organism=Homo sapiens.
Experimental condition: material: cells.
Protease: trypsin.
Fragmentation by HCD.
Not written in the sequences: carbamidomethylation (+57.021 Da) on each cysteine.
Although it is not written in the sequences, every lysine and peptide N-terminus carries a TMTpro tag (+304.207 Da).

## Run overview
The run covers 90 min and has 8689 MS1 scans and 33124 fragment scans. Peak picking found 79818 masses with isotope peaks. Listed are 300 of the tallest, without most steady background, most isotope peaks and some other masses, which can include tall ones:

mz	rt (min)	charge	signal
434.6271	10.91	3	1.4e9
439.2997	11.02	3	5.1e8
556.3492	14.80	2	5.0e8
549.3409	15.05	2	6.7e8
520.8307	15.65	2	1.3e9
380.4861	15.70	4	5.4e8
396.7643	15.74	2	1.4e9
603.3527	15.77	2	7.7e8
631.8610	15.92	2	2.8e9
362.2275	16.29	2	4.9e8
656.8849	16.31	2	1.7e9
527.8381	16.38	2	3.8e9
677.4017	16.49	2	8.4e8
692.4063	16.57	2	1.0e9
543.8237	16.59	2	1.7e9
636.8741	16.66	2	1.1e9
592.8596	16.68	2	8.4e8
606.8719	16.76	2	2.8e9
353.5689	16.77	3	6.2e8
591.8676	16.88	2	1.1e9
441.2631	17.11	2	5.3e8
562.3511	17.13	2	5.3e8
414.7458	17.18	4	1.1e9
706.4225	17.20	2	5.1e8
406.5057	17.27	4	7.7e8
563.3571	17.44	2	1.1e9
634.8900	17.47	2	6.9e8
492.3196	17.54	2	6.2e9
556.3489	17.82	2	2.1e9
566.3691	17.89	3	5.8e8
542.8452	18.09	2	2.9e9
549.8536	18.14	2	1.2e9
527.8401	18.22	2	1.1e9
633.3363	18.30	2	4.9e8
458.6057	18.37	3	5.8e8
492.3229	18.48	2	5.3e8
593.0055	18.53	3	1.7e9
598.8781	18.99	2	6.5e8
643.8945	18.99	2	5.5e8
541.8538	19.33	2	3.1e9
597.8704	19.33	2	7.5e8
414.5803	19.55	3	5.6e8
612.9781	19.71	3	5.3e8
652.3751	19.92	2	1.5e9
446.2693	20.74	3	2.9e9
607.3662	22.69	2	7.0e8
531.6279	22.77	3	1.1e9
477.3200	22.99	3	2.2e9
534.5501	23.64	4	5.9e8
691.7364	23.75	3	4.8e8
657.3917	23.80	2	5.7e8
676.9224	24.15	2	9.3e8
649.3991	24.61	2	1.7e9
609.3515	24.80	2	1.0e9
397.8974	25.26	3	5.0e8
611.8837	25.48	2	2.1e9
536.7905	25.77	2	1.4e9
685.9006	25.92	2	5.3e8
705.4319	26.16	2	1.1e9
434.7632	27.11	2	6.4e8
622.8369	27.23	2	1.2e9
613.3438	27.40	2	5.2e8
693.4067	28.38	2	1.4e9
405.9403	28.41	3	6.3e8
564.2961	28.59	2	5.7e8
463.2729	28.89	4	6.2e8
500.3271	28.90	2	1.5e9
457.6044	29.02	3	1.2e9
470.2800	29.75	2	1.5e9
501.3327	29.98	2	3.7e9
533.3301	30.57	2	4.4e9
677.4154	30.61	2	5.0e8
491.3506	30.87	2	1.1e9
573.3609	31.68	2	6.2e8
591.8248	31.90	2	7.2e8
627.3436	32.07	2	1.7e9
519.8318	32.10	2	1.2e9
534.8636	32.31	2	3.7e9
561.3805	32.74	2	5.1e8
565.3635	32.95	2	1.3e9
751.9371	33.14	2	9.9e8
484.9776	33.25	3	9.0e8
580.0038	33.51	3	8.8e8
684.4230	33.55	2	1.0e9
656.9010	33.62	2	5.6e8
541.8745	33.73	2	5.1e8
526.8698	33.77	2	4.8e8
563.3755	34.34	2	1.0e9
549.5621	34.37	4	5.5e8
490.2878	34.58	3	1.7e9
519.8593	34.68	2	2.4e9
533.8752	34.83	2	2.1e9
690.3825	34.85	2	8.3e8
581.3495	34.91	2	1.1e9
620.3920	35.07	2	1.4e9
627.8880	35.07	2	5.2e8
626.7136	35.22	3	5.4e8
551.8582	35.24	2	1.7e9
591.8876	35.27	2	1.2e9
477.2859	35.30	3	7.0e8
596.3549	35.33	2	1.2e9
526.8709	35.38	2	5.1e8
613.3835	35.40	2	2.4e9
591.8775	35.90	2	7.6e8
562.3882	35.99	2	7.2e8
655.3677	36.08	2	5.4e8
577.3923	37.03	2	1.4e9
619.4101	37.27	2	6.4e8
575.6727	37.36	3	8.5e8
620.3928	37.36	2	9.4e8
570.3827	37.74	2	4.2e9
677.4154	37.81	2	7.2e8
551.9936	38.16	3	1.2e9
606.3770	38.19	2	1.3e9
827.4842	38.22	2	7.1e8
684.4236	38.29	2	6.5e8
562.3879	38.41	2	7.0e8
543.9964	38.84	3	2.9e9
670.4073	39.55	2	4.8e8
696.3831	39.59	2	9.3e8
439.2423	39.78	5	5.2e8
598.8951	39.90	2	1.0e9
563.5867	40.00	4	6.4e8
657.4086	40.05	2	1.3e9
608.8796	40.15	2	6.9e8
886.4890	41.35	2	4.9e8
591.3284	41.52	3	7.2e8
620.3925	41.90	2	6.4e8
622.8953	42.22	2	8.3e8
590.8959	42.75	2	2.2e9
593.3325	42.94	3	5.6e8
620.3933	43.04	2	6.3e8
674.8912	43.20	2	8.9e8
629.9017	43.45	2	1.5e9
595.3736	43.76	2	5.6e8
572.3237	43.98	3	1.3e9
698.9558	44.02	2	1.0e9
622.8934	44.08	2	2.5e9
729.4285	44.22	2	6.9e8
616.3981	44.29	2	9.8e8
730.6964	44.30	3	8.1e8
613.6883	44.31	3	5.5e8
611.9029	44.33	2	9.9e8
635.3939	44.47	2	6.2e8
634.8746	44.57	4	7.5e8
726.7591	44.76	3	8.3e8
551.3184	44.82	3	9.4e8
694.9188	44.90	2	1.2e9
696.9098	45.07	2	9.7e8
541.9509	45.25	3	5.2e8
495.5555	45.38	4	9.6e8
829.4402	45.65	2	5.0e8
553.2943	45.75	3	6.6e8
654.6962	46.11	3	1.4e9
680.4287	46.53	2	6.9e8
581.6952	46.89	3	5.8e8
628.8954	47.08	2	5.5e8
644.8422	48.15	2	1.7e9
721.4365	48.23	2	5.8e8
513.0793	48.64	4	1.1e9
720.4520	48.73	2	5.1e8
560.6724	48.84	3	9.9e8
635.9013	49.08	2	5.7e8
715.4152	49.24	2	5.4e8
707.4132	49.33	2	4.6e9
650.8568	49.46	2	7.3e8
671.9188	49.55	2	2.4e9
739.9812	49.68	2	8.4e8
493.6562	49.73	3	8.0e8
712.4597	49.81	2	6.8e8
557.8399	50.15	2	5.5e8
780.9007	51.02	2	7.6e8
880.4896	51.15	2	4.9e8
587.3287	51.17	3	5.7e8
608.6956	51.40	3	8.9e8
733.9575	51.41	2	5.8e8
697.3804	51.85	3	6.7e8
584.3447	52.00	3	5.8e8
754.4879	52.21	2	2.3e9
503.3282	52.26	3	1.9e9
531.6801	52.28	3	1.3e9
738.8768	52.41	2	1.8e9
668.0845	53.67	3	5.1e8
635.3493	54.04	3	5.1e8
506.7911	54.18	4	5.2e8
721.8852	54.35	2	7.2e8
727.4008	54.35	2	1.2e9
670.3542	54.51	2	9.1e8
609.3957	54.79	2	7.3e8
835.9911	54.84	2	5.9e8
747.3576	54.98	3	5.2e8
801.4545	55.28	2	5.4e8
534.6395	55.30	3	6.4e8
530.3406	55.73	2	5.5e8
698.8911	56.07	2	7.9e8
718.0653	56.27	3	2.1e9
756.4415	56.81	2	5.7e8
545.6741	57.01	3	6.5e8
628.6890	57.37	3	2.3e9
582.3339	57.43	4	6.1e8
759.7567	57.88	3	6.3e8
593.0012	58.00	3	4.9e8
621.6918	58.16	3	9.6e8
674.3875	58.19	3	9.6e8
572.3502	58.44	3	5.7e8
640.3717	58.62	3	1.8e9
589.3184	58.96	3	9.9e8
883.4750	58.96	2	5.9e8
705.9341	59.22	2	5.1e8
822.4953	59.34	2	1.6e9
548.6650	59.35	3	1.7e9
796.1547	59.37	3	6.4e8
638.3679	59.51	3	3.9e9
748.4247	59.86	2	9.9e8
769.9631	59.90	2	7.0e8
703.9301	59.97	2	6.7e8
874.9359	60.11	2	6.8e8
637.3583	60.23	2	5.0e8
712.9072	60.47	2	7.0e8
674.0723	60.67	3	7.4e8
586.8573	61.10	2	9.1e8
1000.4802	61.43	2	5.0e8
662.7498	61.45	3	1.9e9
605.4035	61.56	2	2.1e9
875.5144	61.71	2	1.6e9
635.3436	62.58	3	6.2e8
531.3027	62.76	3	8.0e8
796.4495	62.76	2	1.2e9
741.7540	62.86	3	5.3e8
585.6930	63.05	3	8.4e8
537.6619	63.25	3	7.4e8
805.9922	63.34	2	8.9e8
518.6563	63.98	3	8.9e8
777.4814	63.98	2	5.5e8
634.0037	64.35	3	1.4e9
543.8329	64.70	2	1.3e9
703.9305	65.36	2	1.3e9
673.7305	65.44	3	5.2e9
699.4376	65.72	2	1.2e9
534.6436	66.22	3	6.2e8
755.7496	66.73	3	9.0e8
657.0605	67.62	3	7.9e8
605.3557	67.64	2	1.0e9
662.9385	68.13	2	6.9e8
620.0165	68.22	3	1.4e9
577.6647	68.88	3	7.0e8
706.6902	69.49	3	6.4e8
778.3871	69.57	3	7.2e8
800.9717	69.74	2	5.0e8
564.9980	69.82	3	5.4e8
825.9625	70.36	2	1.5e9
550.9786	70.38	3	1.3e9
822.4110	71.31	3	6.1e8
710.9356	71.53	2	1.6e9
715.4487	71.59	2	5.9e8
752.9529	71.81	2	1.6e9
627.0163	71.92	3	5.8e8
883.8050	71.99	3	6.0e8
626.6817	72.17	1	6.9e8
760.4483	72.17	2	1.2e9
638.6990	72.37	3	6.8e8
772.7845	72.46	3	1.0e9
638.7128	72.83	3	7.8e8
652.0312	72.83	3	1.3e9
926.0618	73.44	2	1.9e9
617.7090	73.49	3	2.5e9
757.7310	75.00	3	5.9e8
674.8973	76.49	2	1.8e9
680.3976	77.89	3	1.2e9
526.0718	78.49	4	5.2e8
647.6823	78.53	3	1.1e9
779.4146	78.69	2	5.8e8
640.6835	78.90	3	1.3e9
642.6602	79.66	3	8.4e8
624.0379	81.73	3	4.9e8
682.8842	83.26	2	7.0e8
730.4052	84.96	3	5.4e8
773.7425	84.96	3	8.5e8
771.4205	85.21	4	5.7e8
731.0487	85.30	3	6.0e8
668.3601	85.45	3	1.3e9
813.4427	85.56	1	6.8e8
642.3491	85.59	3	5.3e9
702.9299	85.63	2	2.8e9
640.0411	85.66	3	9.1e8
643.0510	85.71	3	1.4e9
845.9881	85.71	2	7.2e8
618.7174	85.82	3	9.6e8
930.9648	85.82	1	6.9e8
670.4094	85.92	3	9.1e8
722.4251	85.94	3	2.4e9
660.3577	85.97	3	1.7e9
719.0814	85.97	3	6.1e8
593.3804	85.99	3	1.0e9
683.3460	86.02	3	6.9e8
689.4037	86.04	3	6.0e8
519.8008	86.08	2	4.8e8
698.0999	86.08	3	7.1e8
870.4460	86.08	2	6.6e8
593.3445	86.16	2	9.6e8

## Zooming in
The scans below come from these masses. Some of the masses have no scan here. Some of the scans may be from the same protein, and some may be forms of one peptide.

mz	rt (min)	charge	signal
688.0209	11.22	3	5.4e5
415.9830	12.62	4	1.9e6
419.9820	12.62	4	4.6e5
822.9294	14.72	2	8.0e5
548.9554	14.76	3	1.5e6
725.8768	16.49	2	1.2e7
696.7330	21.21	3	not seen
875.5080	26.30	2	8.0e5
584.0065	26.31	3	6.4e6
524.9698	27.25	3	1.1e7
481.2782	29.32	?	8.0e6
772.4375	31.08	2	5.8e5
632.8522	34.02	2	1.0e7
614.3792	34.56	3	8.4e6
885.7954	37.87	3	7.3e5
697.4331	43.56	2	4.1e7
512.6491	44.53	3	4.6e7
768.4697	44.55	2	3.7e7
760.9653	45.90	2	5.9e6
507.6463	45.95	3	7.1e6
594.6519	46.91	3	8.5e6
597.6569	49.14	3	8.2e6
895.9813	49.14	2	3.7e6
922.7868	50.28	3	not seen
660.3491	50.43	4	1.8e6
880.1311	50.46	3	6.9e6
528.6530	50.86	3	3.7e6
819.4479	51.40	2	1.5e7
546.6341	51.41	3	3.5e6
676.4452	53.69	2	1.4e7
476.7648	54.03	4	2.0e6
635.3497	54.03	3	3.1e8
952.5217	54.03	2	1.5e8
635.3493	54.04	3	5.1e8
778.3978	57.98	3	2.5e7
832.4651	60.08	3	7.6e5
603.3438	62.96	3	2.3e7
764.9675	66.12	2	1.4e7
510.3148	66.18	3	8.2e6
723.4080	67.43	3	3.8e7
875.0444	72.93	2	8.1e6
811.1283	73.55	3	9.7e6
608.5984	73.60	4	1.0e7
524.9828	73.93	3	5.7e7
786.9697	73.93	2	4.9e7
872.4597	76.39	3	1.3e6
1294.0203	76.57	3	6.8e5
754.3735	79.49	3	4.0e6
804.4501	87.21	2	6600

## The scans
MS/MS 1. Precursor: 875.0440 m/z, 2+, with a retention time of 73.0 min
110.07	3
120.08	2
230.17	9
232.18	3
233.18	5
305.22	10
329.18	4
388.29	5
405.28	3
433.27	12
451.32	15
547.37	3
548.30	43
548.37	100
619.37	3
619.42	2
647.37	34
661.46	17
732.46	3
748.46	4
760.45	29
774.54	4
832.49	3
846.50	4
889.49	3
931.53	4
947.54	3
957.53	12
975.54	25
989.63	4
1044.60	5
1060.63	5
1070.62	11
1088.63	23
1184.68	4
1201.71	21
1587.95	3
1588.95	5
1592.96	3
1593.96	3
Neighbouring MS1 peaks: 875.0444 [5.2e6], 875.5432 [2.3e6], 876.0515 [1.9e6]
Likeliest peptide: QDVINTLLPK, 99%
From: TATA-binding protein-associated factor 172 (BTAF1, O14981)
Annotated peaks: 305.22 whole tag, 329.18 int(INT), 405.28 a1, 433.27 b1, 451.32 y1, 548.30 b2, 548.37 y2, 619.37 a3, 647.37 b3, 661.46 y3, 732.46 a4, 760.45 b4, 774.54 y4, 947.54 a6, 957.53 b6-H2O, 975.54 b6, 989.63 y6, 1060.63 a7, 1070.62 b7-H2O, 1088.63 b7, 1184.68 b8-NH3, 1201.71 b8

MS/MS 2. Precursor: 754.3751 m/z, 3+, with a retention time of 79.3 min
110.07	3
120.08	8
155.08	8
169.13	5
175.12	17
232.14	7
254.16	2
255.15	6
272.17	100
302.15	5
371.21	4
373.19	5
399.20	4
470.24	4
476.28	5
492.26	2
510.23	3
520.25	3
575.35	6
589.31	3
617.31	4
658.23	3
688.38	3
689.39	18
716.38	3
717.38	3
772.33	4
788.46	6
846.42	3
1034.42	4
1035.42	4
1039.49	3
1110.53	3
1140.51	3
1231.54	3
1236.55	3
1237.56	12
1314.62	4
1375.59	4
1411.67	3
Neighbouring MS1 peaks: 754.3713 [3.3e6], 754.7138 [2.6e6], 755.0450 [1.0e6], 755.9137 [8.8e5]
Likeliest peptide: NGVNVVSGPVFDFDYDGR, 99%
From: Ectonucleotide pyrophosphatase/phosphodiesterase family member 1 (ENPP1, P22413)
Annotated peaks: 120.08 imm. F, 175.12 y1, 232.14 y2, 476.28 b2, 510.23 y4, 575.35 b3, 689.39 b4, 772.33 y6, 788.46 b5, 1034.42 y8, 1035.42 y8 isotope

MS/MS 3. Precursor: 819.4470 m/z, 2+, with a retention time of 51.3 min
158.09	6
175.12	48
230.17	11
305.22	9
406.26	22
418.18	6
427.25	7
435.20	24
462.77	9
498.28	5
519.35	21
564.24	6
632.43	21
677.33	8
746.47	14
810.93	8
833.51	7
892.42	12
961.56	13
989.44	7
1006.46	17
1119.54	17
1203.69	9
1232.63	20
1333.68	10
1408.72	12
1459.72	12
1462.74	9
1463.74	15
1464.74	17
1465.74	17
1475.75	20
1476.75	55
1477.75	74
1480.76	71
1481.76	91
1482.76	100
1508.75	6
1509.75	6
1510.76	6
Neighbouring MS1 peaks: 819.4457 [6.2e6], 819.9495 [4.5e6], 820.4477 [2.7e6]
Likeliest peptide: TLLNSQLEMER, 99%
From: TATA element modulatory factor (TMF1, P82094)
Annotated peaks: 158.09 y1-NH3, 175.12 y1, 305.22 whole tag, 406.26 b1, 418.18 y3-NH3, 435.20 y3, 519.35 b2, 564.24 y4, 632.43 b3, 677.33 y5, 746.47 b4, 810.93 precursor-NH3^2+, 833.51 b5, 892.42 y7, 961.56 b6, 989.44 y8-NH3, 1006.46 y8, 1119.54 y9, 1203.69 b8, 1232.63 y10

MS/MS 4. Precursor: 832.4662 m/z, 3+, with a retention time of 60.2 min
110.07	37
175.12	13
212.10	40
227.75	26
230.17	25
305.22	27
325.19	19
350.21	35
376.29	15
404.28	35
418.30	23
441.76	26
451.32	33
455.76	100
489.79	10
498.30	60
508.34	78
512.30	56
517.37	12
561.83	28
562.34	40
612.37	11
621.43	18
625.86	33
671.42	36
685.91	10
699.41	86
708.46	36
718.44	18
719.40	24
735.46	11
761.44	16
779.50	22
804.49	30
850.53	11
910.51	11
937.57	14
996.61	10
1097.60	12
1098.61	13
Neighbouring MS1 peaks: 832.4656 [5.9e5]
Likeliest peptide: LSGHPNIVQFCSAASIGK with an M+1 precursor, 99%
From: Cyclin-G-associated kinase (GAK, O14976)
Annotated peaks: 110.07 imm. H, 212.10 int(PN), 305.22 whole tag, 325.19 int(PNI), 350.21 b4^2+, 418.30 b1, 451.32 y1, 455.76 b6^2+, 508.34 y2, 512.30 b7^2+, 561.83 b8^2+, 562.34 b8^2+ isotope, 621.43 y3, 625.86 b9^2+, 671.42 a4, 699.41 b4, 708.46 y4, 779.50 y5, 850.53 y6, 910.51 b6, 937.57 y7, 1097.60 y8, 1098.61 y8 isotope

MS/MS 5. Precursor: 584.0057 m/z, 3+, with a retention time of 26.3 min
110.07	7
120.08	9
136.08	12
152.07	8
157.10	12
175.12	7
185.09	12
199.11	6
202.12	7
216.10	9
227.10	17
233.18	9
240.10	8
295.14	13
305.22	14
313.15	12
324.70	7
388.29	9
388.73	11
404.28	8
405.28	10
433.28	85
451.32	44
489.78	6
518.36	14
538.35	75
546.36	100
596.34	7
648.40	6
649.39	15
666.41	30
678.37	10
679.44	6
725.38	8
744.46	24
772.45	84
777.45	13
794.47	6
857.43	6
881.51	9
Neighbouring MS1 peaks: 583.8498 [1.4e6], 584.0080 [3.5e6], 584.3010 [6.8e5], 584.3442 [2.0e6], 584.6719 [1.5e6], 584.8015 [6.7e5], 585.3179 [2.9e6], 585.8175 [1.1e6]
Likeliest peptide: QLPEPSQQSK, 99%
From: Intermediate conductance calcium-activated potassium channel protein 4 (KCNN4, O15554)
Annotated peaks: 157.10 int(PS-CO), 185.09 int(PS), 199.11 int(PE-CO), 216.10 int(SQ), 227.10 int(PE), 295.14 int(PSQ-H2O), 305.22 whole tag, 313.15 int(PSQ), 324.70 y3-H2O^2+, 388.73 y4-H2O^2+, 405.28 a1, 433.28 b1, 451.32 y1, 489.78 y6^2+, 518.36 a2, 538.35 y2, 546.36 b2, 648.40 y3-H2O, 649.39 y3-NH3, 666.41 y3, 744.46 a4, 772.45 b4, 777.45 y4-NH3, 794.47 y4, 881.51 y5

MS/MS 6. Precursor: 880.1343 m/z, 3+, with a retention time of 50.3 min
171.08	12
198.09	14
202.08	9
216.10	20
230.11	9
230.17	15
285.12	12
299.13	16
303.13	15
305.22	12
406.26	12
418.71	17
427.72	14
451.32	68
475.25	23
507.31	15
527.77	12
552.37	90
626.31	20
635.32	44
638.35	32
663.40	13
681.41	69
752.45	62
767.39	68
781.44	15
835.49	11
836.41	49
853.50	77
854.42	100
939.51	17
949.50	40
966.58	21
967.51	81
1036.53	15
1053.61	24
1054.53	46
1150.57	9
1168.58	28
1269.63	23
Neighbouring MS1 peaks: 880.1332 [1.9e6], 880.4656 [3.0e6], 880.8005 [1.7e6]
Likeliest peptide: TTMESISNTSTQSLTAETK, 99%
From: TATA element modulatory factor (TMF1, P82094)
Annotated peaks: 198.09 int(NT-H2O), 202.08 int(SN), 216.10 int(NT), 230.11 int(TQ), 285.12 int(SNT-H2O), 303.13 int(SNT), 305.22 whole tag, 406.26 b1, 451.32 y1, 507.31 b2, 552.37 y2, 638.35 b3, 663.40 y3-H2O, 681.41 y3, 752.45 y4, 767.39 b4, 835.49 y5-H2O, 836.41 b5-H2O, 853.50 y5, 854.42 b5, 939.51 a6, 949.50 b6-H2O, 966.58 y6, 967.51 b6, 1036.53 b7-H2O, 1053.61 y7, 1054.53 b7, 1150.57 b8-H2O, 1168.58 b8, 1269.63 b9

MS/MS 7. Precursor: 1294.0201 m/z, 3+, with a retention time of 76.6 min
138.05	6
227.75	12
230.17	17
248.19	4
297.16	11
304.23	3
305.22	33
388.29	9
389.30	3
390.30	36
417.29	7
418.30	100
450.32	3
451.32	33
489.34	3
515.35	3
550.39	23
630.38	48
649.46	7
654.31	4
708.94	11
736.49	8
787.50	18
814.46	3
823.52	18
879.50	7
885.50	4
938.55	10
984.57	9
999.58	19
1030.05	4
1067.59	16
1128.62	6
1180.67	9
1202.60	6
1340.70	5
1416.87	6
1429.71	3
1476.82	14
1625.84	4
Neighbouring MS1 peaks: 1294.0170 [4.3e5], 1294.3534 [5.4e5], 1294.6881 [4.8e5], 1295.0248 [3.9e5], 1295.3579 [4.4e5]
Likeliest peptide: IPDPSAVKPEDWDESEPAQIEDSSVVK, 99%
From: Calmegin (CLGN, O14967)
Annotated peaks: 297.16 int(PAQ), 305.22 whole tag, 390.30 a1, 418.30 b1, 451.32 y1, 515.35 b2, 550.39 y2, 630.38 b3, 649.46 y3, 654.31 int(PAQIED), 708.94 b8^2+, 736.49 y4, 787.50 int(PSAVK), 814.46 b5, 823.52 y5, 879.50 b11^2+, 885.50 b6, 938.55 y6, 984.57 b7, 1030.05 b13^2+, 1067.59 y7, 1180.67 y8, 1202.60 b16^2+, 1416.87 b8, 1476.82 y11, 1625.84 y24^2+

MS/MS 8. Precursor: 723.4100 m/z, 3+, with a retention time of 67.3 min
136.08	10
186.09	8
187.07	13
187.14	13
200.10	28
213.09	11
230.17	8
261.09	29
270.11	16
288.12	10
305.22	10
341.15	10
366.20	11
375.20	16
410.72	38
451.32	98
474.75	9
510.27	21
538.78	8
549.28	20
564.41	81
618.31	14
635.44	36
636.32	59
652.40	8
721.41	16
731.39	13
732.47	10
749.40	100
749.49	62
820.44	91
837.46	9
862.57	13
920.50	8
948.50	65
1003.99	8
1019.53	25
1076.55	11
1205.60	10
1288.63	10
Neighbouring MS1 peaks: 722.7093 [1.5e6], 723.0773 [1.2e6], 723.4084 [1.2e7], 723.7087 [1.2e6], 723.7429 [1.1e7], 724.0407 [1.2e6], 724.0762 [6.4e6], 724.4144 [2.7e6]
Likeliest peptide: EDSLAQAGETINALK, 99%
From: Mitotic spindle assembly checkpoint protein MAD1 (MAD1L1, Q9Y6D9)
Annotated peaks: 186.09 int(NA), 187.07 int(GE), 200.10 int(AQ), 270.11 int(GET-H2O), 288.12 int(GET), 305.22 whole tag, 451.32 y1, 549.28 b2, 564.41 y2, 618.31 b3-H2O, 635.44 y3, 636.32 b3, 721.41 a4, 731.39 b4-H2O, 749.40 b4, 749.49 y4, 820.44 b5, 862.57 y5, 920.50 a6, 948.50 b6, 1019.53 b7, 1076.55 b8, 1205.60 b9, 1288.63 b10-H2O

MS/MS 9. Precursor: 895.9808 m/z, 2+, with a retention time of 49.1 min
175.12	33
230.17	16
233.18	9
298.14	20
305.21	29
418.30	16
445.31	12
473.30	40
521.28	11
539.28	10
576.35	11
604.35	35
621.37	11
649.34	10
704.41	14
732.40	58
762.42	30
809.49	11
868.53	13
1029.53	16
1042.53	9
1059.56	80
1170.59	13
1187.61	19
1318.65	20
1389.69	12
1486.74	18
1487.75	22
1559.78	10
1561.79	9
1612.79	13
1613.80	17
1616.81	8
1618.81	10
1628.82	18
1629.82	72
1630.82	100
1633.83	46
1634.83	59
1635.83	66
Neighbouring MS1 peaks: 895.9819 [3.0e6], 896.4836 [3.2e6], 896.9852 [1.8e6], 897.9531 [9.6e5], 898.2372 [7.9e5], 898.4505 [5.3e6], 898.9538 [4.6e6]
Likeliest peptide: PAMQPAEIQFAQR, 99%
From: Ribosomal RNA processing protein 1 homolog B (RRP1B, Q14684)
Annotated peaks: 175.12 y1, 298.14 int(PAE), 305.21 whole tag, 445.31 a2, 473.30 b2, 521.28 y4, 539.28 int(PAEIQ), 576.35 a3, 604.35 b3, 649.34 y5, 704.41 a4, 732.40 b4, 762.42 y6, 1029.53 b7, 1042.53 y9-NH3, 1059.56 y9, 1170.59 y10-NH3, 1187.61 y10, 1318.65 y11, 1389.69 y12

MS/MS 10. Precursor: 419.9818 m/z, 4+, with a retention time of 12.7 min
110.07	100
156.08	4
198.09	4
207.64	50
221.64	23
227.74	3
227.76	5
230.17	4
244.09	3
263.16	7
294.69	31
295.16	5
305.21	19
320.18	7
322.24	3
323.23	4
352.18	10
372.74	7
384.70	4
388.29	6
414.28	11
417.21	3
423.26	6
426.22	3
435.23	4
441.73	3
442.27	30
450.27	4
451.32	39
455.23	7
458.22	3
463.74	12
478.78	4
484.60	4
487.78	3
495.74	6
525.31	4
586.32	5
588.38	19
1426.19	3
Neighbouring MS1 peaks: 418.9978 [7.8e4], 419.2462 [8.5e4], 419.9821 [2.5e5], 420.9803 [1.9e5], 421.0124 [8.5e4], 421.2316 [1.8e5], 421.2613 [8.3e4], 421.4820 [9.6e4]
Likeliest peptide: HM[Oxidation]NETGVHK, 99%
From: TATA-binding protein-associated factor 172 (BTAF1, O14981)
Annotated peaks: 110.07 imm. H, 221.64 b1^2+, 244.09 int(NE), 294.69 y2^2+, 295.16 b2^2+, 305.21 whole tag, 352.18 b3^2+, 372.74 y4^2+, 414.28 a1, 423.26 y5^2+, 442.27 b1, 451.32 y1, 458.22 b5-H2O^2+, 478.78 y6-H2O^2+, 487.78 y6^2+, 495.74 b6^2+, 525.31 b2-CH4SO, 588.38 y2

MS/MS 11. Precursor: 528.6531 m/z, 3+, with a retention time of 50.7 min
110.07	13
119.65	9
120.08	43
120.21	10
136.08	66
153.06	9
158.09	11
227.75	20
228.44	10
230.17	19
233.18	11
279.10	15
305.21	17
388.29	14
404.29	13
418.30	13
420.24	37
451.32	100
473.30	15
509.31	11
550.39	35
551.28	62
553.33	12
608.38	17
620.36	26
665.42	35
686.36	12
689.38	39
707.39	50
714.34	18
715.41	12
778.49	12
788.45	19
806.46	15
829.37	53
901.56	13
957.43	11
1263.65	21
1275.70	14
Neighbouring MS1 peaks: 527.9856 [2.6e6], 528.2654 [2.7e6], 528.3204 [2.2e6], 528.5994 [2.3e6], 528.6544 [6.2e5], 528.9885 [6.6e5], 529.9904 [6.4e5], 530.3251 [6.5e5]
Likeliest peptide: VSESVIDVK, 95%
From: TATA element modulatory factor (TMF1, P82094)
Annotated peaks: 305.21 whole tag, 404.29 b1, 451.32 y1, 473.30 b2-H2O, 550.39 y2, 620.36 b3, 665.42 y3, 689.38 b4-H2O, 707.39 b4, 788.45 b5-H2O, 806.46 b5

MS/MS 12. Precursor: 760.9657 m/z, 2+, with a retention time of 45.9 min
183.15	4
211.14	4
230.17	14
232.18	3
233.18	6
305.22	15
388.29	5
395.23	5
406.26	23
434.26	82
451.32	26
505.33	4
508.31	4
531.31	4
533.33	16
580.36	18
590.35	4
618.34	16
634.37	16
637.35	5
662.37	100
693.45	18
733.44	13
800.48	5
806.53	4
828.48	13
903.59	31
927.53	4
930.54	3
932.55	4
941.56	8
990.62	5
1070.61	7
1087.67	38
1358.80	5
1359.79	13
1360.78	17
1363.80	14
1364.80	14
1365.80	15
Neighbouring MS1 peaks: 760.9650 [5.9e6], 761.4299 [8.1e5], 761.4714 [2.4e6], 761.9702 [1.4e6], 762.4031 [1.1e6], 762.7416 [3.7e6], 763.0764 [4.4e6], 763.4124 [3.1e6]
Likeliest peptide: EPSPLLEK, 99%
From: Protein polybromo-1 (PBRM1, Q86U86)
Annotated peaks: 183.15 int(PL-CO), 211.14 int(PL), 305.22 whole tag, 395.23 int(PSPL), 406.26 a1, 434.26 b1, 451.32 y1, 508.31 int(PSPLL), 531.31 b2, 580.36 y2, 590.35 a3, 618.34 b3, 637.35 int(PSPLLE), 693.45 y3, 800.48 a5, 806.53 y4, 828.48 b5, 903.59 y5, 941.56 b6, 990.62 y6, 1070.61 b7, 1087.67 y7

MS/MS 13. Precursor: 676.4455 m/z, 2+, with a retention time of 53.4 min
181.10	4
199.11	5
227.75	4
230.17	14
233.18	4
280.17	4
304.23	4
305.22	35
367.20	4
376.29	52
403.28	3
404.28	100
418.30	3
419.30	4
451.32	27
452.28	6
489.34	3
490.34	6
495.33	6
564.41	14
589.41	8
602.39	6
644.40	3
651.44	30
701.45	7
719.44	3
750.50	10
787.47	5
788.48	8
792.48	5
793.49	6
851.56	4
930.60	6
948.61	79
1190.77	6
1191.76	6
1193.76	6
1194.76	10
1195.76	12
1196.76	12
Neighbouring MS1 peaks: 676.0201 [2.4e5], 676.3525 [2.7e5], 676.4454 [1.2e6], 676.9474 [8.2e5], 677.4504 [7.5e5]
Likeliest peptide: VPTVSLK, 99%
From: TATA element modulatory factor (TMF1, P82094)
Annotated peaks: 181.10 int(PT-H2O), 199.11 int(PT), 305.22 whole tag, 376.29 a1, 404.28 b1, 451.32 y1, 564.41 y2, 602.39 b3, 651.44 y3, 701.45 b4, 750.50 y4, 788.48 b5, 851.56 y5, 930.60 y6-H2O, 948.61 y6

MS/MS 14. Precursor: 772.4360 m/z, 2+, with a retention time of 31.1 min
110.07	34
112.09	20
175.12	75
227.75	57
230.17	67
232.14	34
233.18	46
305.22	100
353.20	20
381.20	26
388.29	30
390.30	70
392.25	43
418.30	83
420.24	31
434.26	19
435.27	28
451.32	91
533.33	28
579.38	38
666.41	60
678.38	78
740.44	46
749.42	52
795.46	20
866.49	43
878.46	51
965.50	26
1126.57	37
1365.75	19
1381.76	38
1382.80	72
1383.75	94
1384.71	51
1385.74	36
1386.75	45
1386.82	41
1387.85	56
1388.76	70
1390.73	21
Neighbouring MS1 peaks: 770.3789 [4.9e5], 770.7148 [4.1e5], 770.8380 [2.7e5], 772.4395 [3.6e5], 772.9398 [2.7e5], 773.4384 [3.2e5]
Likeliest peptide: IMEAESQK, 99%
From: Fanconi-associated nuclease 1 (FAN1, Q9Y2M0)
Annotated peaks: 305.22 whole tag, 390.30 a1, 418.30 b1, 451.32 y1, 579.38 y2, 666.41 y3, 678.38 b3, 749.42 b4, 795.46 y4, 866.49 y5, 878.46 b5, 965.50 b6, 1126.57 y7

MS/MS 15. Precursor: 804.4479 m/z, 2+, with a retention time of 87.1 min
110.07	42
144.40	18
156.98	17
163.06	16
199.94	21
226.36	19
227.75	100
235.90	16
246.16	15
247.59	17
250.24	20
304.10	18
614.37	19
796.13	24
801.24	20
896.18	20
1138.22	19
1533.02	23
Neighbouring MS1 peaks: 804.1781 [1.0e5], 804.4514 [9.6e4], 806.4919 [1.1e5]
Likeliest peptide: not identified

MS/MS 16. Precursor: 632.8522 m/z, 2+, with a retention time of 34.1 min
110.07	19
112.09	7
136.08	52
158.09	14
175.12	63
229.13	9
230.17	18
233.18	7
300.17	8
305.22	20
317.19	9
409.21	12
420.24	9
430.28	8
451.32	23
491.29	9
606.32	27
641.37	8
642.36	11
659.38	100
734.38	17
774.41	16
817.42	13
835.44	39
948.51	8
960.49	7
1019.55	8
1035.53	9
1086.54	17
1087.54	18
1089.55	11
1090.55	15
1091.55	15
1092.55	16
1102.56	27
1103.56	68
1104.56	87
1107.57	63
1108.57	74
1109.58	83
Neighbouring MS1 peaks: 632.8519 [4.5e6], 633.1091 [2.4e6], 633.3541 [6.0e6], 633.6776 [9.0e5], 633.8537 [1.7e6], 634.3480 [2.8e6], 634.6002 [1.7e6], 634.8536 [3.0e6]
Likeliest peptide: WDQTLAAR, 99%
From: Protein polybromo-1 (PBRM1, Q86U86)
Annotated peaks: 112.09 imm. R-NH3, 158.09 y1-NH3, 175.12 y1, 229.13 y2-NH3, 300.17 y3-NH3, 305.22 whole tag, 317.19 y3, 430.28 y4, 491.29 b1, 606.32 b2, 641.37 y6-H2O, 642.36 y6-NH3, 659.38 y6, 734.38 b3, 774.41 y7, 817.42 b4-H2O, 948.51 b5, 1019.55 b6

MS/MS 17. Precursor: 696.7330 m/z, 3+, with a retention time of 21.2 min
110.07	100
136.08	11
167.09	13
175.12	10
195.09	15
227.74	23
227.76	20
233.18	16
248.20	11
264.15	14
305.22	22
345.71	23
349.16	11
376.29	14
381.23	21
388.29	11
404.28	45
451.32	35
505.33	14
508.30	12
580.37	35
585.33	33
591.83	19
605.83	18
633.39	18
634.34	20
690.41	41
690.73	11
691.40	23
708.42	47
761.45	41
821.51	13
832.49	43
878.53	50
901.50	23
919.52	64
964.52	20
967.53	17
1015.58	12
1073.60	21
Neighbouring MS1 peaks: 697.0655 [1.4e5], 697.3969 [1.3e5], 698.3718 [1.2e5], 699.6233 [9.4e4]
Likeliest peptide: VTQGAASPGHGIQEK, 90%
From: Sp110 nuclear body protein (SP110, Q9HB58)
Annotated peaks: 110.07 imm. H, 167.09 int(GH-CO), 195.09 int(GH), 305.22 whole tag, 345.71 y3-H2O^2+, 349.16 int(PGHG), 376.29 a1, 404.28 b1, 451.32 y1, 505.33 b2, 508.30 y6^2+, 580.37 y2, 585.33 y8^2+, 605.83 b10^2+, 633.39 b3, 634.34 b11^2+, 690.41 b4, 690.73 precursor-H2O^3+, 691.40 y3-NH3, 708.42 y3, 761.45 b5, 821.51 y4, 832.49 b6, 878.53 y5, 901.50 b7-H2O, 919.52 b7, 1015.58 y6, 1073.60 b9

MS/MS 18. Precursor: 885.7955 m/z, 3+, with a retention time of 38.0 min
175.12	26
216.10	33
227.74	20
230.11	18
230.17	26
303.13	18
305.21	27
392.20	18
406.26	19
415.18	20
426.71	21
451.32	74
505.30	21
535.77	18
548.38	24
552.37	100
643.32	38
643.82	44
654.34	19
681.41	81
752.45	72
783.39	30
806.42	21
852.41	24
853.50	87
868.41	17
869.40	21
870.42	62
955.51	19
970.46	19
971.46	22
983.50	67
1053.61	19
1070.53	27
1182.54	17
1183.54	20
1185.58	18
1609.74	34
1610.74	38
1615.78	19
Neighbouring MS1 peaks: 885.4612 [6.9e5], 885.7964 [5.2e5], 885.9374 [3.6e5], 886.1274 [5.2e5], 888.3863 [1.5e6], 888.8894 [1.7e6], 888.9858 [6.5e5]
Likeliest peptide: TTM[Oxidation]ESISNTSTQSLTAETK with an M+1 precursor, 98%
From: TATA element modulatory factor (TMF1, P82094)
Annotated peaks: 216.10 int(NT), 230.11 int(TQ), 303.13 int(SNT), 305.21 whole tag, 406.26 b1, 451.32 y1, 552.37 y2, 654.34 b3, 681.41 y3, 752.45 y4, 783.39 b4, 806.42 b5-CH4SO, 852.41 b5-H2O, 853.50 y5, 870.42 b5, 955.51 a6, 983.50 b6, 1053.61 y7, 1070.53 b7

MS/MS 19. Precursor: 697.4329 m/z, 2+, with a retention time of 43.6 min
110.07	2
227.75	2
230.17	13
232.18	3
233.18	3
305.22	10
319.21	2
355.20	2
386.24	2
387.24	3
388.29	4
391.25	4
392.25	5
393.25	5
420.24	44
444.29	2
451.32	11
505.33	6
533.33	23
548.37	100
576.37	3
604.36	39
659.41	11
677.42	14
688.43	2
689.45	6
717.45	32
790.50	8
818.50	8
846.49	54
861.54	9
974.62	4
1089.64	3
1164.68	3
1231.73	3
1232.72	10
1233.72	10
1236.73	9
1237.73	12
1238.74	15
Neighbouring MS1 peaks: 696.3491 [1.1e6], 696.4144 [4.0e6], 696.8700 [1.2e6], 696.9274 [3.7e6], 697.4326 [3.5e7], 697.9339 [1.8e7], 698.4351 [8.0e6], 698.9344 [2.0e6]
Likeliest peptide: DIALEPK, 99%
From: TATA element modulatory factor (TMF1, P82094)
Annotated peaks: 305.22 whole tag, 387.24 y4-NH3^2+, 392.25 a1, 420.24 b1, 451.32 y1, 505.33 a2, 533.33 b2, 548.37 y2, 576.37 a3, 604.36 b3, 659.41 y3-H2O, 677.42 y3, 688.43 precursor-H2O^2+, 689.45 a4, 717.45 b4, 790.50 y4, 818.50 a5, 846.49 b5, 861.54 y5, 974.62 y6

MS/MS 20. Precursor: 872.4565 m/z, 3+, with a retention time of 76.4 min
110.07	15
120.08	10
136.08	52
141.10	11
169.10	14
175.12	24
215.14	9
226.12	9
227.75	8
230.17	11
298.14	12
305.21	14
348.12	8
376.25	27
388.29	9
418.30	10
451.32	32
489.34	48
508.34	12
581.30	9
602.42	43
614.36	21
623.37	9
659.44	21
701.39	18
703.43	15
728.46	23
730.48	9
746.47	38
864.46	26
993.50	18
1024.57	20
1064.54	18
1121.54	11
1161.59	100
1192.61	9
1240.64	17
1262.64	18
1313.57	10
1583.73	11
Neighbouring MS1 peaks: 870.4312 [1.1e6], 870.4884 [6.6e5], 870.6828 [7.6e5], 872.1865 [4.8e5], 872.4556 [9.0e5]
Likeliest peptide: AILGSYDSELTPAEYSPQLTR, 99%
From: Mitotic spindle assembly checkpoint protein MAD1 (MAD1L1, Q9Y6D9)
Annotated peaks: 136.08 imm. Y, 141.10 int(PA-CO), 169.10 int(PA), 175.12 y1, 215.14 int(LT), 226.12 int(PQ), 298.14 int(PAE), 305.21 whole tag, 376.25 b1, 489.34 b2, 581.30 y10^2+, 602.42 b3, 614.36 y5, 659.44 b4, 701.39 y6, 728.46 b5-H2O, 746.47 b5, 864.46 y7, 993.50 y8, 1024.57 b7, 1064.54 y9, 1161.59 y10, 1240.64 b9, 1262.64 y11

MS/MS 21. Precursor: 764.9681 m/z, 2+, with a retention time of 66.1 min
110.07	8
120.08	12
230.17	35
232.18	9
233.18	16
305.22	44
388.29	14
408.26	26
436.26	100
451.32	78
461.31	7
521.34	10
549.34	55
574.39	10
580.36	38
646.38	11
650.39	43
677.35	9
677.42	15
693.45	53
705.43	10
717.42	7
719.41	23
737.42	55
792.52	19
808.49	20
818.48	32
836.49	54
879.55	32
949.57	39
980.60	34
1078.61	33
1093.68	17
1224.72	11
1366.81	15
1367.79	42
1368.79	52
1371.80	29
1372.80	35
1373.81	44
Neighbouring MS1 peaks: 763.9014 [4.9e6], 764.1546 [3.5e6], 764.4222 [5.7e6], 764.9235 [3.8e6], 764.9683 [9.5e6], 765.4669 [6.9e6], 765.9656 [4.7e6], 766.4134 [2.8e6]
Likeliest peptide: MITSVLEK, 99%
From: Peroxisomal bifunctional enzyme (EHHADH, Q08426)
Annotated peaks: 305.22 whole tag, 408.26 a1, 436.26 b1, 451.32 y1, 521.34 a2, 549.34 b2, 580.36 y2, 650.39 b3, 693.45 y3, 719.41 b4-H2O, 737.42 b4, 792.52 y4, 808.49 a5, 818.48 b5-H2O, 836.49 b5, 879.55 y5, 949.57 b6, 980.60 y6, 1078.61 b7, 1093.68 y7

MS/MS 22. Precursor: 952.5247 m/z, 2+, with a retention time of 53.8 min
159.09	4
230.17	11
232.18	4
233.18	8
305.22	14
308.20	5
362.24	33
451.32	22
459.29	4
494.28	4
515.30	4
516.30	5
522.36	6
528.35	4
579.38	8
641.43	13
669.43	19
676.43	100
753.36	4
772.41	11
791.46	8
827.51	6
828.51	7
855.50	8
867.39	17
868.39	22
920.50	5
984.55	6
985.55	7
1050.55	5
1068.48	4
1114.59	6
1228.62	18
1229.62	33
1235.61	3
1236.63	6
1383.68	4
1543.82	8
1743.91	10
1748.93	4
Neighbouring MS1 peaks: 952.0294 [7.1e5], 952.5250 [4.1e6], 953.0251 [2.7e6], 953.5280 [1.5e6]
Likeliest peptide: GPPLWEEDPGAK, 99%
From: Protein disulfide-isomerase A5 (PDIA5, Q14554)
Annotated peaks: 159.09 imm. W, 305.22 whole tag, 308.20 int(PPL), 362.24 b1, 451.32 y1, 459.29 b2, 494.28 int(PPLW), 522.36 y2, 528.35 a3, 579.38 y3, 641.43 a4, 669.43 b4, 676.43 y4, 791.46 y5, 827.51 a5, 855.50 b5, 920.50 y6, 984.55 b6, 985.55 b6 isotope, 1228.62 b8

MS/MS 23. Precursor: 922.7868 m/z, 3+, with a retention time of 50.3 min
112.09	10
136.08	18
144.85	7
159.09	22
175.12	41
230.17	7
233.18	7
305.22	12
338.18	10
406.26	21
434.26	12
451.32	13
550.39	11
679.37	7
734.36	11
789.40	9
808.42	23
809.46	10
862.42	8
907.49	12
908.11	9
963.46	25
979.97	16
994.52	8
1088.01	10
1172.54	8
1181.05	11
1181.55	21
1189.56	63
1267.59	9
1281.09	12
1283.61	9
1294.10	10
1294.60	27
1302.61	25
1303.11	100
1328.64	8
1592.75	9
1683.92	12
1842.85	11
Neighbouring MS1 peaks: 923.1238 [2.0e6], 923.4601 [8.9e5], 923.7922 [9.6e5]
Likeliest peptide: TWSEVSYTYRPETQGQSWTR, 99%
From: USP6 N-terminal-like protein (USP6NL, Q92738)
Annotated peaks: 112.09 imm. R-NH3, 136.08 imm. Y, 159.09 imm. W, 175.12 y1, 305.22 whole tag, 406.26 b1, 679.37 b3, 734.36 y6, 789.40 b10^2+, 808.42 b4, 862.42 y7, 907.49 b5, 963.46 y8, 979.97 y16^2+, 994.52 b6, 1088.01 y18^2+, 1172.54 y10-NH3, 1181.05 y19^2+, 1181.55 y19^2+ isotope, 1189.56 y10, 1328.64 y11-NH3, 1592.75 y13-NH3, 1842.85 y15-NH3

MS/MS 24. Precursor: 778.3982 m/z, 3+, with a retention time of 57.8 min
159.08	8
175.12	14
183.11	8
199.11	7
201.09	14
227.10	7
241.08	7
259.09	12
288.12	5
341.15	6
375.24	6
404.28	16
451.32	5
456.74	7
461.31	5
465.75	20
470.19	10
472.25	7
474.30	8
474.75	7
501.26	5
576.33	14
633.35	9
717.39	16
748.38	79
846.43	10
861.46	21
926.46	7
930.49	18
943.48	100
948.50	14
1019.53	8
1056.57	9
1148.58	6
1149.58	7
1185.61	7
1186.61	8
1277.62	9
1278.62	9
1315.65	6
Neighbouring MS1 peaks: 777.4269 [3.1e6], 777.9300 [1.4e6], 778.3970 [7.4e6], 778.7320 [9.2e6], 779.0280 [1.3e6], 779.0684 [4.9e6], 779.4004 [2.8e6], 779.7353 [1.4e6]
Likeliest peptide: VGDGDLSAEEIPENEVSLR, 99%
From: Ribosomal RNA processing protein 1 homolog B (RRP1B, Q14684)
Annotated peaks: 159.08 int(SA), 175.12 y1, 199.11 int(PE-CO), 201.09 int(AE), 227.10 int(PE), 241.08 int(EE-H2O), 259.09 int(EE), 288.12 int(SAE), 341.15 int(PEN), 375.24 y3, 404.28 b1, 461.31 b2, 470.19 int(PENE), 472.25 y8^2+, 474.30 y4, 576.33 b3, 633.35 b4, 717.39 y6, 748.38 b5, 846.43 y7, 861.46 b6, 926.46 y8-NH3, 930.49 b7-H2O, 943.48 y8, 948.50 b7, 1019.53 b8, 1056.57 y9, 1148.58 b9, 1149.58 b9 isotope, 1185.61 y10, 1186.61 y10 isotope, 1277.62 b10, 1278.62 b10 isotope

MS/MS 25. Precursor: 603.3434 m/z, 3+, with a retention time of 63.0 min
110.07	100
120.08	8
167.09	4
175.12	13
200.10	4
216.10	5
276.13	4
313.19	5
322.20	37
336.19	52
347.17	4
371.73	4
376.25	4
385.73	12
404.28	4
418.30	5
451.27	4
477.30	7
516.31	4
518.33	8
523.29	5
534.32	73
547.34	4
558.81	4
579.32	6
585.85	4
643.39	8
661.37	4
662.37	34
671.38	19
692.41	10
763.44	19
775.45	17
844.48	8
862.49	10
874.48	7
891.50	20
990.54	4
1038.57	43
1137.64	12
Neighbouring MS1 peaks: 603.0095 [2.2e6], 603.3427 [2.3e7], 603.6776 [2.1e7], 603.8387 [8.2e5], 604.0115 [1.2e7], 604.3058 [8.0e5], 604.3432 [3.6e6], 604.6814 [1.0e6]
Likeliest peptide: ATGHVFQALQYLR, 99%
From: TATA-binding protein-associated factor 172 (BTAF1, O14981)
Annotated peaks: 110.07 imm. H, 120.08 imm. F, 175.12 y1, 200.10 int(QA), 276.13 int(FQ), 313.19 int(QAL), 336.19 b4^2+, 347.17 int(FQA), 376.25 b1, 385.73 b5^2+, 451.27 y3, 477.30 b2, 516.31 b3-H2O, 523.29 b7^2+, 534.32 b3, 558.81 b8^2+, 579.32 y4, 643.39 a4, 671.38 b4, 692.41 y5, 763.44 y6, 874.48 y7-NH3, 891.50 y7, 1038.57 y8, 1137.64 y9

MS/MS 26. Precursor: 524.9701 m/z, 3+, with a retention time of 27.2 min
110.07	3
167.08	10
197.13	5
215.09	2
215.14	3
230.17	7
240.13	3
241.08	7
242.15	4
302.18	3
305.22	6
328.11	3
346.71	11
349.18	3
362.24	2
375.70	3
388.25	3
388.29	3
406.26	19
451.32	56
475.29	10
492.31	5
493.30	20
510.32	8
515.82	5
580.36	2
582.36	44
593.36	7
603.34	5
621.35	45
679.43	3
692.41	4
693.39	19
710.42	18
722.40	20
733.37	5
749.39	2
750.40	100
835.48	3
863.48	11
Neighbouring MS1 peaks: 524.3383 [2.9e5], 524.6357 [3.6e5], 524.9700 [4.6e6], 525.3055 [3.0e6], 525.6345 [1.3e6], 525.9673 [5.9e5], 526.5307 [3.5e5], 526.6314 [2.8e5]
Likeliest peptide: TSQEIQMK, 50% / TSQELQMK, 50%
These differ only by I and L, which have the same mass.
From: Phosphatidylinositol 3-kinase regulatory subunit alpha (PIK3R1, P27986) (or a close relative)
Annotated peaks (top candidate): 242.15 int(IQ), 305.22 whole tag, 406.26 b1, 451.32 y1, 475.29 b2-H2O, 493.30 b2, 582.36 y2, 593.36 a3, 603.34 b3-H2O, 621.35 b3, 692.41 y3-H2O, 693.39 y3-NH3, 710.42 y3, 722.40 a4, 733.37 b4-NH3, 750.40 b4, 835.48 a5, 863.48 b5

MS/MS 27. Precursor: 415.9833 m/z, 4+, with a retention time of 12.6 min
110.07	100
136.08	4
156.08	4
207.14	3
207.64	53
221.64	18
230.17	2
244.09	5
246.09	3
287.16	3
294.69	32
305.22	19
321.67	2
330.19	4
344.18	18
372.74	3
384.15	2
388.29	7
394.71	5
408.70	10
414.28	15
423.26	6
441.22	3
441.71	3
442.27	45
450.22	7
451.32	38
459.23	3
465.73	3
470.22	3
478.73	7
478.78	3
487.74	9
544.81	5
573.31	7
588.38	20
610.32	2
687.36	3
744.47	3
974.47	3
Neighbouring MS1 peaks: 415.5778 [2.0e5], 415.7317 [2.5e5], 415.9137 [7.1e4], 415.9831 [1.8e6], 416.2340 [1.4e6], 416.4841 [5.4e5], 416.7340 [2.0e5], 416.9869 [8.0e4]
Against scan 10, this peptide measures about 15.99 Da lighter. The peaks in common include that scan's b1, b1^2+, y1, y2, y2^2+, y4^2+ and y5^2+. Shifted by that mass, divided by the ion's charge: that scan's b2^2+ to 287.16, b3^2+ to 344.18, b6^2+ to 487.74.
Likeliest peptide: HMNETGVHK, 99%
From: TATA-binding protein-associated factor 172 (BTAF1, O14981)
Annotated peaks: 110.07 imm. H, 221.64 b1^2+, 244.09 int(NE), 246.09 int(MN), 287.16 b2^2+, 294.69 y2^2+, 305.22 whole tag, 344.18 b3^2+, 372.74 y4^2+, 408.70 b4^2+, 414.28 a1, 423.26 y5^2+, 442.27 b1, 450.22 b5-H2O^2+, 451.32 y1, 459.23 b5^2+, 478.73 b6-H2O^2+, 478.78 y6-H2O^2+, 487.74 b6^2+, 544.81 y7^2+, 573.31 b2, 588.38 y2, 610.32 y8^2+, 687.36 b3, 744.47 y4, 974.47 b6

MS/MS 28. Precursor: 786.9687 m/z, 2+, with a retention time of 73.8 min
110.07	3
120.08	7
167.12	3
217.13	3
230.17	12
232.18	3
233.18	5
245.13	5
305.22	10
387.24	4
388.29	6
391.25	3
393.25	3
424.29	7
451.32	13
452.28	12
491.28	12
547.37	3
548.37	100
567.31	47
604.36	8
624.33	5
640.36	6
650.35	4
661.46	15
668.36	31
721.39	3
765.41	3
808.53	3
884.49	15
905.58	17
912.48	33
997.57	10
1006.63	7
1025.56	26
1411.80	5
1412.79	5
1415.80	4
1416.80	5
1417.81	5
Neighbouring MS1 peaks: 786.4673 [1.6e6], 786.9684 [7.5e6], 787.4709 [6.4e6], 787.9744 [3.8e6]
Likeliest peptide: FDTPFLPK, 99%
From: Ribosomal RNA processing protein 1 homolog B (RRP1B, Q14684)
Annotated peaks: 120.08 imm. F, 217.13 int(PF-CO), 245.13 int(PF), 305.22 whole tag, 424.29 a1, 451.32 y1, 452.28 b1, 548.37 y2, 567.31 b2, 640.36 a3, 650.35 b3-H2O, 661.46 y3, 668.36 b3, 765.41 b4, 808.53 y4, 884.49 a5, 905.58 y5, 912.48 b5, 997.57 a6, 1006.63 y6, 1025.56 b6

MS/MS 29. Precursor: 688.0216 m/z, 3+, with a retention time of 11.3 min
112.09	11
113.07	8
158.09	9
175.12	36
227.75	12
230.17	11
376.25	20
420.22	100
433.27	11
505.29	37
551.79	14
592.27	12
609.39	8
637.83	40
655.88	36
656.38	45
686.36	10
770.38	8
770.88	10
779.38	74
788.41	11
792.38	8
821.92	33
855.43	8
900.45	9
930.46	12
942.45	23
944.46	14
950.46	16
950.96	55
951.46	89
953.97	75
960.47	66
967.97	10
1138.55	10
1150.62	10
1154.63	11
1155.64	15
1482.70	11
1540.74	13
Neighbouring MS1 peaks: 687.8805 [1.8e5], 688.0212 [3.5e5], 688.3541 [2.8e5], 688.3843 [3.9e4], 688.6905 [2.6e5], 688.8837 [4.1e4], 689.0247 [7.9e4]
Likeliest peptide: AEPGEGTRPATVGDSSAR, 99%
From: Death-inducer obliterator 1 (DIDO1, Q9BTC0)
Annotated peaks: 112.09 imm. R-NH3, 158.09 y1-NH3, 175.12 y1, 376.25 b1, 420.22 y4, 505.29 b2, 551.79 b8^2+, 592.27 y6, 637.83 y13^2+, 686.36 b11^2+, 770.38 y16-H2O^2+, 770.88 y16-NH3^2+, 779.38 y16^2+, 788.41 b5, 792.38 y8, 821.92 b14^2+, 900.45 b16-NH3^2+, 942.45 y10-H2O, 960.47 y10, 1540.74 y16-NH3

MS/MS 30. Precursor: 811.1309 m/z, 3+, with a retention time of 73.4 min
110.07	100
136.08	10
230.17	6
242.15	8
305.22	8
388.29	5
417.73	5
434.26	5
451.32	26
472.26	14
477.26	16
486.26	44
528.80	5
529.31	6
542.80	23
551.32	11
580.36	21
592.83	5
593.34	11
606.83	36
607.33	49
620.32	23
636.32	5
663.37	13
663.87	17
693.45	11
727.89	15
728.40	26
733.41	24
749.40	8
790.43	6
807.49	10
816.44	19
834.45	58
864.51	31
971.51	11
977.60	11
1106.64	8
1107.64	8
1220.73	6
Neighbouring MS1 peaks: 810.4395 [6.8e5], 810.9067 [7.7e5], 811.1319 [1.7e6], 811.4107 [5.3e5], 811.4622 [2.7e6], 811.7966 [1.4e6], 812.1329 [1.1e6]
Likeliest peptide: EGEITHLQLEIGNLEK, 99%
From: TATA element modulatory factor (TMF1, P82094)
Annotated peaks: 110.07 imm. H, 242.15 int(LQ), 305.22 whole tag, 434.26 b1, 451.32 y1, 477.26 b6-H2O^2+, 486.26 b6^2+, 542.80 b7^2+, 580.36 y2, 606.83 b8^2+, 607.33 b8^2+ isotope, 620.32 b3, 663.37 b9^2+, 663.87 b9^2+ isotope, 693.45 y3, 727.89 b10^2+, 728.40 b10^2+ isotope, 733.41 b4, 807.49 y4, 816.44 b5-H2O, 834.45 b5, 864.51 y5, 971.51 b6, 977.60 y6, 1106.64 y7, 1107.64 y7 isotope

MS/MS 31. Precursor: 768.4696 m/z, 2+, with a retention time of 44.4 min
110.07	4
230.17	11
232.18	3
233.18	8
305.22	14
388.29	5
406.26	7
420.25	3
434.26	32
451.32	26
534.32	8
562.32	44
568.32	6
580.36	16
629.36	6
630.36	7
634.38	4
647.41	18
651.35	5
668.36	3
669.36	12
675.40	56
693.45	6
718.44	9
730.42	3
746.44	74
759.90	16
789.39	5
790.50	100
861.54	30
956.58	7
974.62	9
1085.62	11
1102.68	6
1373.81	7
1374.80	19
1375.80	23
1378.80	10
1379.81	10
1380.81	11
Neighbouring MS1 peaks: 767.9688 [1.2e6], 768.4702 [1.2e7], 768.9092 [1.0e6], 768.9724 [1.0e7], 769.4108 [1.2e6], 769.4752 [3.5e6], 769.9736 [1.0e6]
Likeliest peptide: EQLAPLEK, 99%
From: Calcium uniporter protein, mitochondrial (MCU, Q8NE86)
Annotated peaks: 305.22 whole tag, 406.26 a1, 434.26 b1, 451.32 y1, 534.32 a2, 562.32 b2, 580.36 y2, 647.41 a3, 675.40 b3, 693.45 y3, 718.44 a4, 746.44 b4, 790.50 y4, 861.54 y5, 956.58 b6, 974.62 y6, 1085.62 b7, 1102.68 y7

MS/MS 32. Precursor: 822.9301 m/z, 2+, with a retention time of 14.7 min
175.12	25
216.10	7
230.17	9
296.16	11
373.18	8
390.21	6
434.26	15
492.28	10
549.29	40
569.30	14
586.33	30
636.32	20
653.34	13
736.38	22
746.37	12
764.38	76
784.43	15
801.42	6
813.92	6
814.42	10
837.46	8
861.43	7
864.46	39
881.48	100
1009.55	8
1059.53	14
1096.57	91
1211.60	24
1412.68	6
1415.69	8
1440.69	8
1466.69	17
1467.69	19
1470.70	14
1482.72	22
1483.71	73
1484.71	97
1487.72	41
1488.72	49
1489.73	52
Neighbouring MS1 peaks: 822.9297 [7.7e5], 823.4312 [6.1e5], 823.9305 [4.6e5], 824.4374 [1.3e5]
Likeliest peptide: EDSQPPTPVSQR, 99%
From: Zinc finger protein ubi-d4 (DPF2, Q92785)
Annotated peaks: 175.12 y1, 216.10 int(SQ), 296.16 int(PPT), 373.18 y3-NH3, 390.21 y3, 434.26 b1, 492.28 int(PPTPV), 549.29 b2, 569.30 y5-NH3, 586.33 y5, 636.32 b3, 736.38 a4, 746.37 b4-H2O, 764.38 b4, 784.43 y7, 813.92 precursor-H2O^2+, 814.42 precursor-NH3^2+, 861.43 b5, 864.46 y8-NH3, 881.48 y8, 1009.55 y9, 1059.53 b7, 1096.57 y10, 1211.60 y11

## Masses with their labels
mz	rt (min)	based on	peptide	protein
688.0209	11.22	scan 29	AEPGEGTRPATVGDSSAR	DIDO1
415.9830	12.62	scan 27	HMNETGVHK	BTAF1
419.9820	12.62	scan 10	HM[Oxidation]NETGVHK	BTAF1
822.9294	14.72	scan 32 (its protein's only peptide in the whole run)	EDSQPPTPVSQR	DPF2 (rests on one peptide)
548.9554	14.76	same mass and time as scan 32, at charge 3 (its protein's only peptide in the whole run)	EDSQPPTPVSQR	DPF2 (rests on one peptide)
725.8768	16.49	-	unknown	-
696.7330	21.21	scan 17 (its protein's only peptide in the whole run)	VTQGAASPGHGIQEK	SP110 (rests on one peptide)
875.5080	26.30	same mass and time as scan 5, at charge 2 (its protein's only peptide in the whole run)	QLPEPSQQSK	KCNN4 (rests on one peptide)
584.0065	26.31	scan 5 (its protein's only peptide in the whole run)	QLPEPSQQSK	KCNN4 (rests on one peptide)
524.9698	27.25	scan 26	TSQEIQMK (I or L uncertain)	PIK3R1 (or a close relative)
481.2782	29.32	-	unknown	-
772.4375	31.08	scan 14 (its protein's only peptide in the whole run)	IMEAESQK	FAN1 (rests on one peptide)
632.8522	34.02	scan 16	WDQTLAAR	PBRM1
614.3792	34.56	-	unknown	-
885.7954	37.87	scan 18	TTM[Oxidation]ESISNTSTQSLTAETK with an M+1 precursor	TMF1
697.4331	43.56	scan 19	DIALEPK	TMF1
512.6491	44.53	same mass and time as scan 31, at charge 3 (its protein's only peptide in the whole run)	EQLAPLEK	MCU (rests on one peptide)
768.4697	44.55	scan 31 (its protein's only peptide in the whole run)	EQLAPLEK	MCU (rests on one peptide)
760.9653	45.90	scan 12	EPSPLLEK	PBRM1
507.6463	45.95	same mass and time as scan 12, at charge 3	EPSPLLEK	PBRM1
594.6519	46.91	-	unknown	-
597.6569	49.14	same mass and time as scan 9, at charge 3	PAMQPAEIQFAQR	RRP1B
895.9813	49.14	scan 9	PAMQPAEIQFAQR	RRP1B
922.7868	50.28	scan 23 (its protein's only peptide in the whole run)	TWSEVSYTYRPETQGQSWTR	USP6NL (rests on one peptide)
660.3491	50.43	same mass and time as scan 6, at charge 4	TTMESISNTSTQSLTAETK	TMF1
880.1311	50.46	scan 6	TTMESISNTSTQSLTAETK	TMF1
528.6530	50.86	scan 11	VSESVIDVK	TMF1
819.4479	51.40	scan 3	TLLNSQLEMER	TMF1
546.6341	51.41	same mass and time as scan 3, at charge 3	TLLNSQLEMER	TMF1
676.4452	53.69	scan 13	VPTVSLK	TMF1
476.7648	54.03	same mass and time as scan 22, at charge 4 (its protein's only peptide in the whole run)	GPPLWEEDPGAK	PDIA5 (rests on one peptide)
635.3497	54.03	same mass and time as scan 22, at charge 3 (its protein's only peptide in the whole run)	GPPLWEEDPGAK	PDIA5 (rests on one peptide)
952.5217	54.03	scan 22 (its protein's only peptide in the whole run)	GPPLWEEDPGAK	PDIA5 (rests on one peptide)
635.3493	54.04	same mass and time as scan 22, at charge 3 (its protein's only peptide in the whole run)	GPPLWEEDPGAK	PDIA5 (rests on one peptide)
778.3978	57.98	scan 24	VGDGDLSAEEIPENEVSLR	RRP1B
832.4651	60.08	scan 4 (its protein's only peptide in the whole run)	LSGHPNIVQFCSAASIGK with an M+1 precursor	GAK (rests on one peptide)
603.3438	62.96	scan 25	ATGHVFQALQYLR	BTAF1
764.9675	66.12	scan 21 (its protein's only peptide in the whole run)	MITSVLEK	EHHADH (rests on one peptide)
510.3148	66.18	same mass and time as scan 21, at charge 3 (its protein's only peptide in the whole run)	MITSVLEK	EHHADH (rests on one peptide)
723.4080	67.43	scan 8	EDSLAQAGETINALK	MAD1L1
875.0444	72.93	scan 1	QDVINTLLPK	BTAF1
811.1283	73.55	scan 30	EGEITHLQLEIGNLEK	TMF1
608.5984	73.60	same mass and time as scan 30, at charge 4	EGEITHLQLEIGNLEK	TMF1
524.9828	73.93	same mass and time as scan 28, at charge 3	FDTPFLPK	RRP1B
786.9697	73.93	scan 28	FDTPFLPK	RRP1B
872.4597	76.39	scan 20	AILGSYDSELTPAEYSPQLTR	MAD1L1
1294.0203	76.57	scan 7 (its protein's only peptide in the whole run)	IPDPSAVKPEDWDESEPAQIEDSSVVK	CLGN (rests on one peptide)
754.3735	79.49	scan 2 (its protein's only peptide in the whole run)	NGVNVVSGPVFDFDYDGR	ENPP1 (rests on one peptide)
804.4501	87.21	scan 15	unknown	-

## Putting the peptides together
- Scans 1, 10, 25 and 27: 3 peptides of TATA-binding protein-associated factor 172 (BTAF1, O14981). These scans cover residues 381-389, 421-430 and 1564-1576 of its 1849 residues.
- Scans 3, 6, 11, 13, 18, 19 and 30: 6 peptides of TATA element modulatory factor (TMF1, P82094). These scans cover residues 189-230, 889-899 and 997-1012 of its 1093 residues.
- Scans 8 and 20: 2 peptides of Mitotic spindle assembly checkpoint protein MAD1 (MAD1L1, Q9Y6D9). These scans cover residues 149-163 and 413-433 of its 718 residues.
- Scans 9, 24 and 28: 3 peptides of Ribosomal RNA processing protein 1 homolog B (RRP1B, Q14684). These scans cover residues 3-15, 239-257 and 645-652 of its 758 residues.
- Scans 12 and 16: 2 peptides of Protein polybromo-1 (PBRM1, Q86U86). These scans cover residues 1300-1307 and 1627-1634 of its 1689 residues.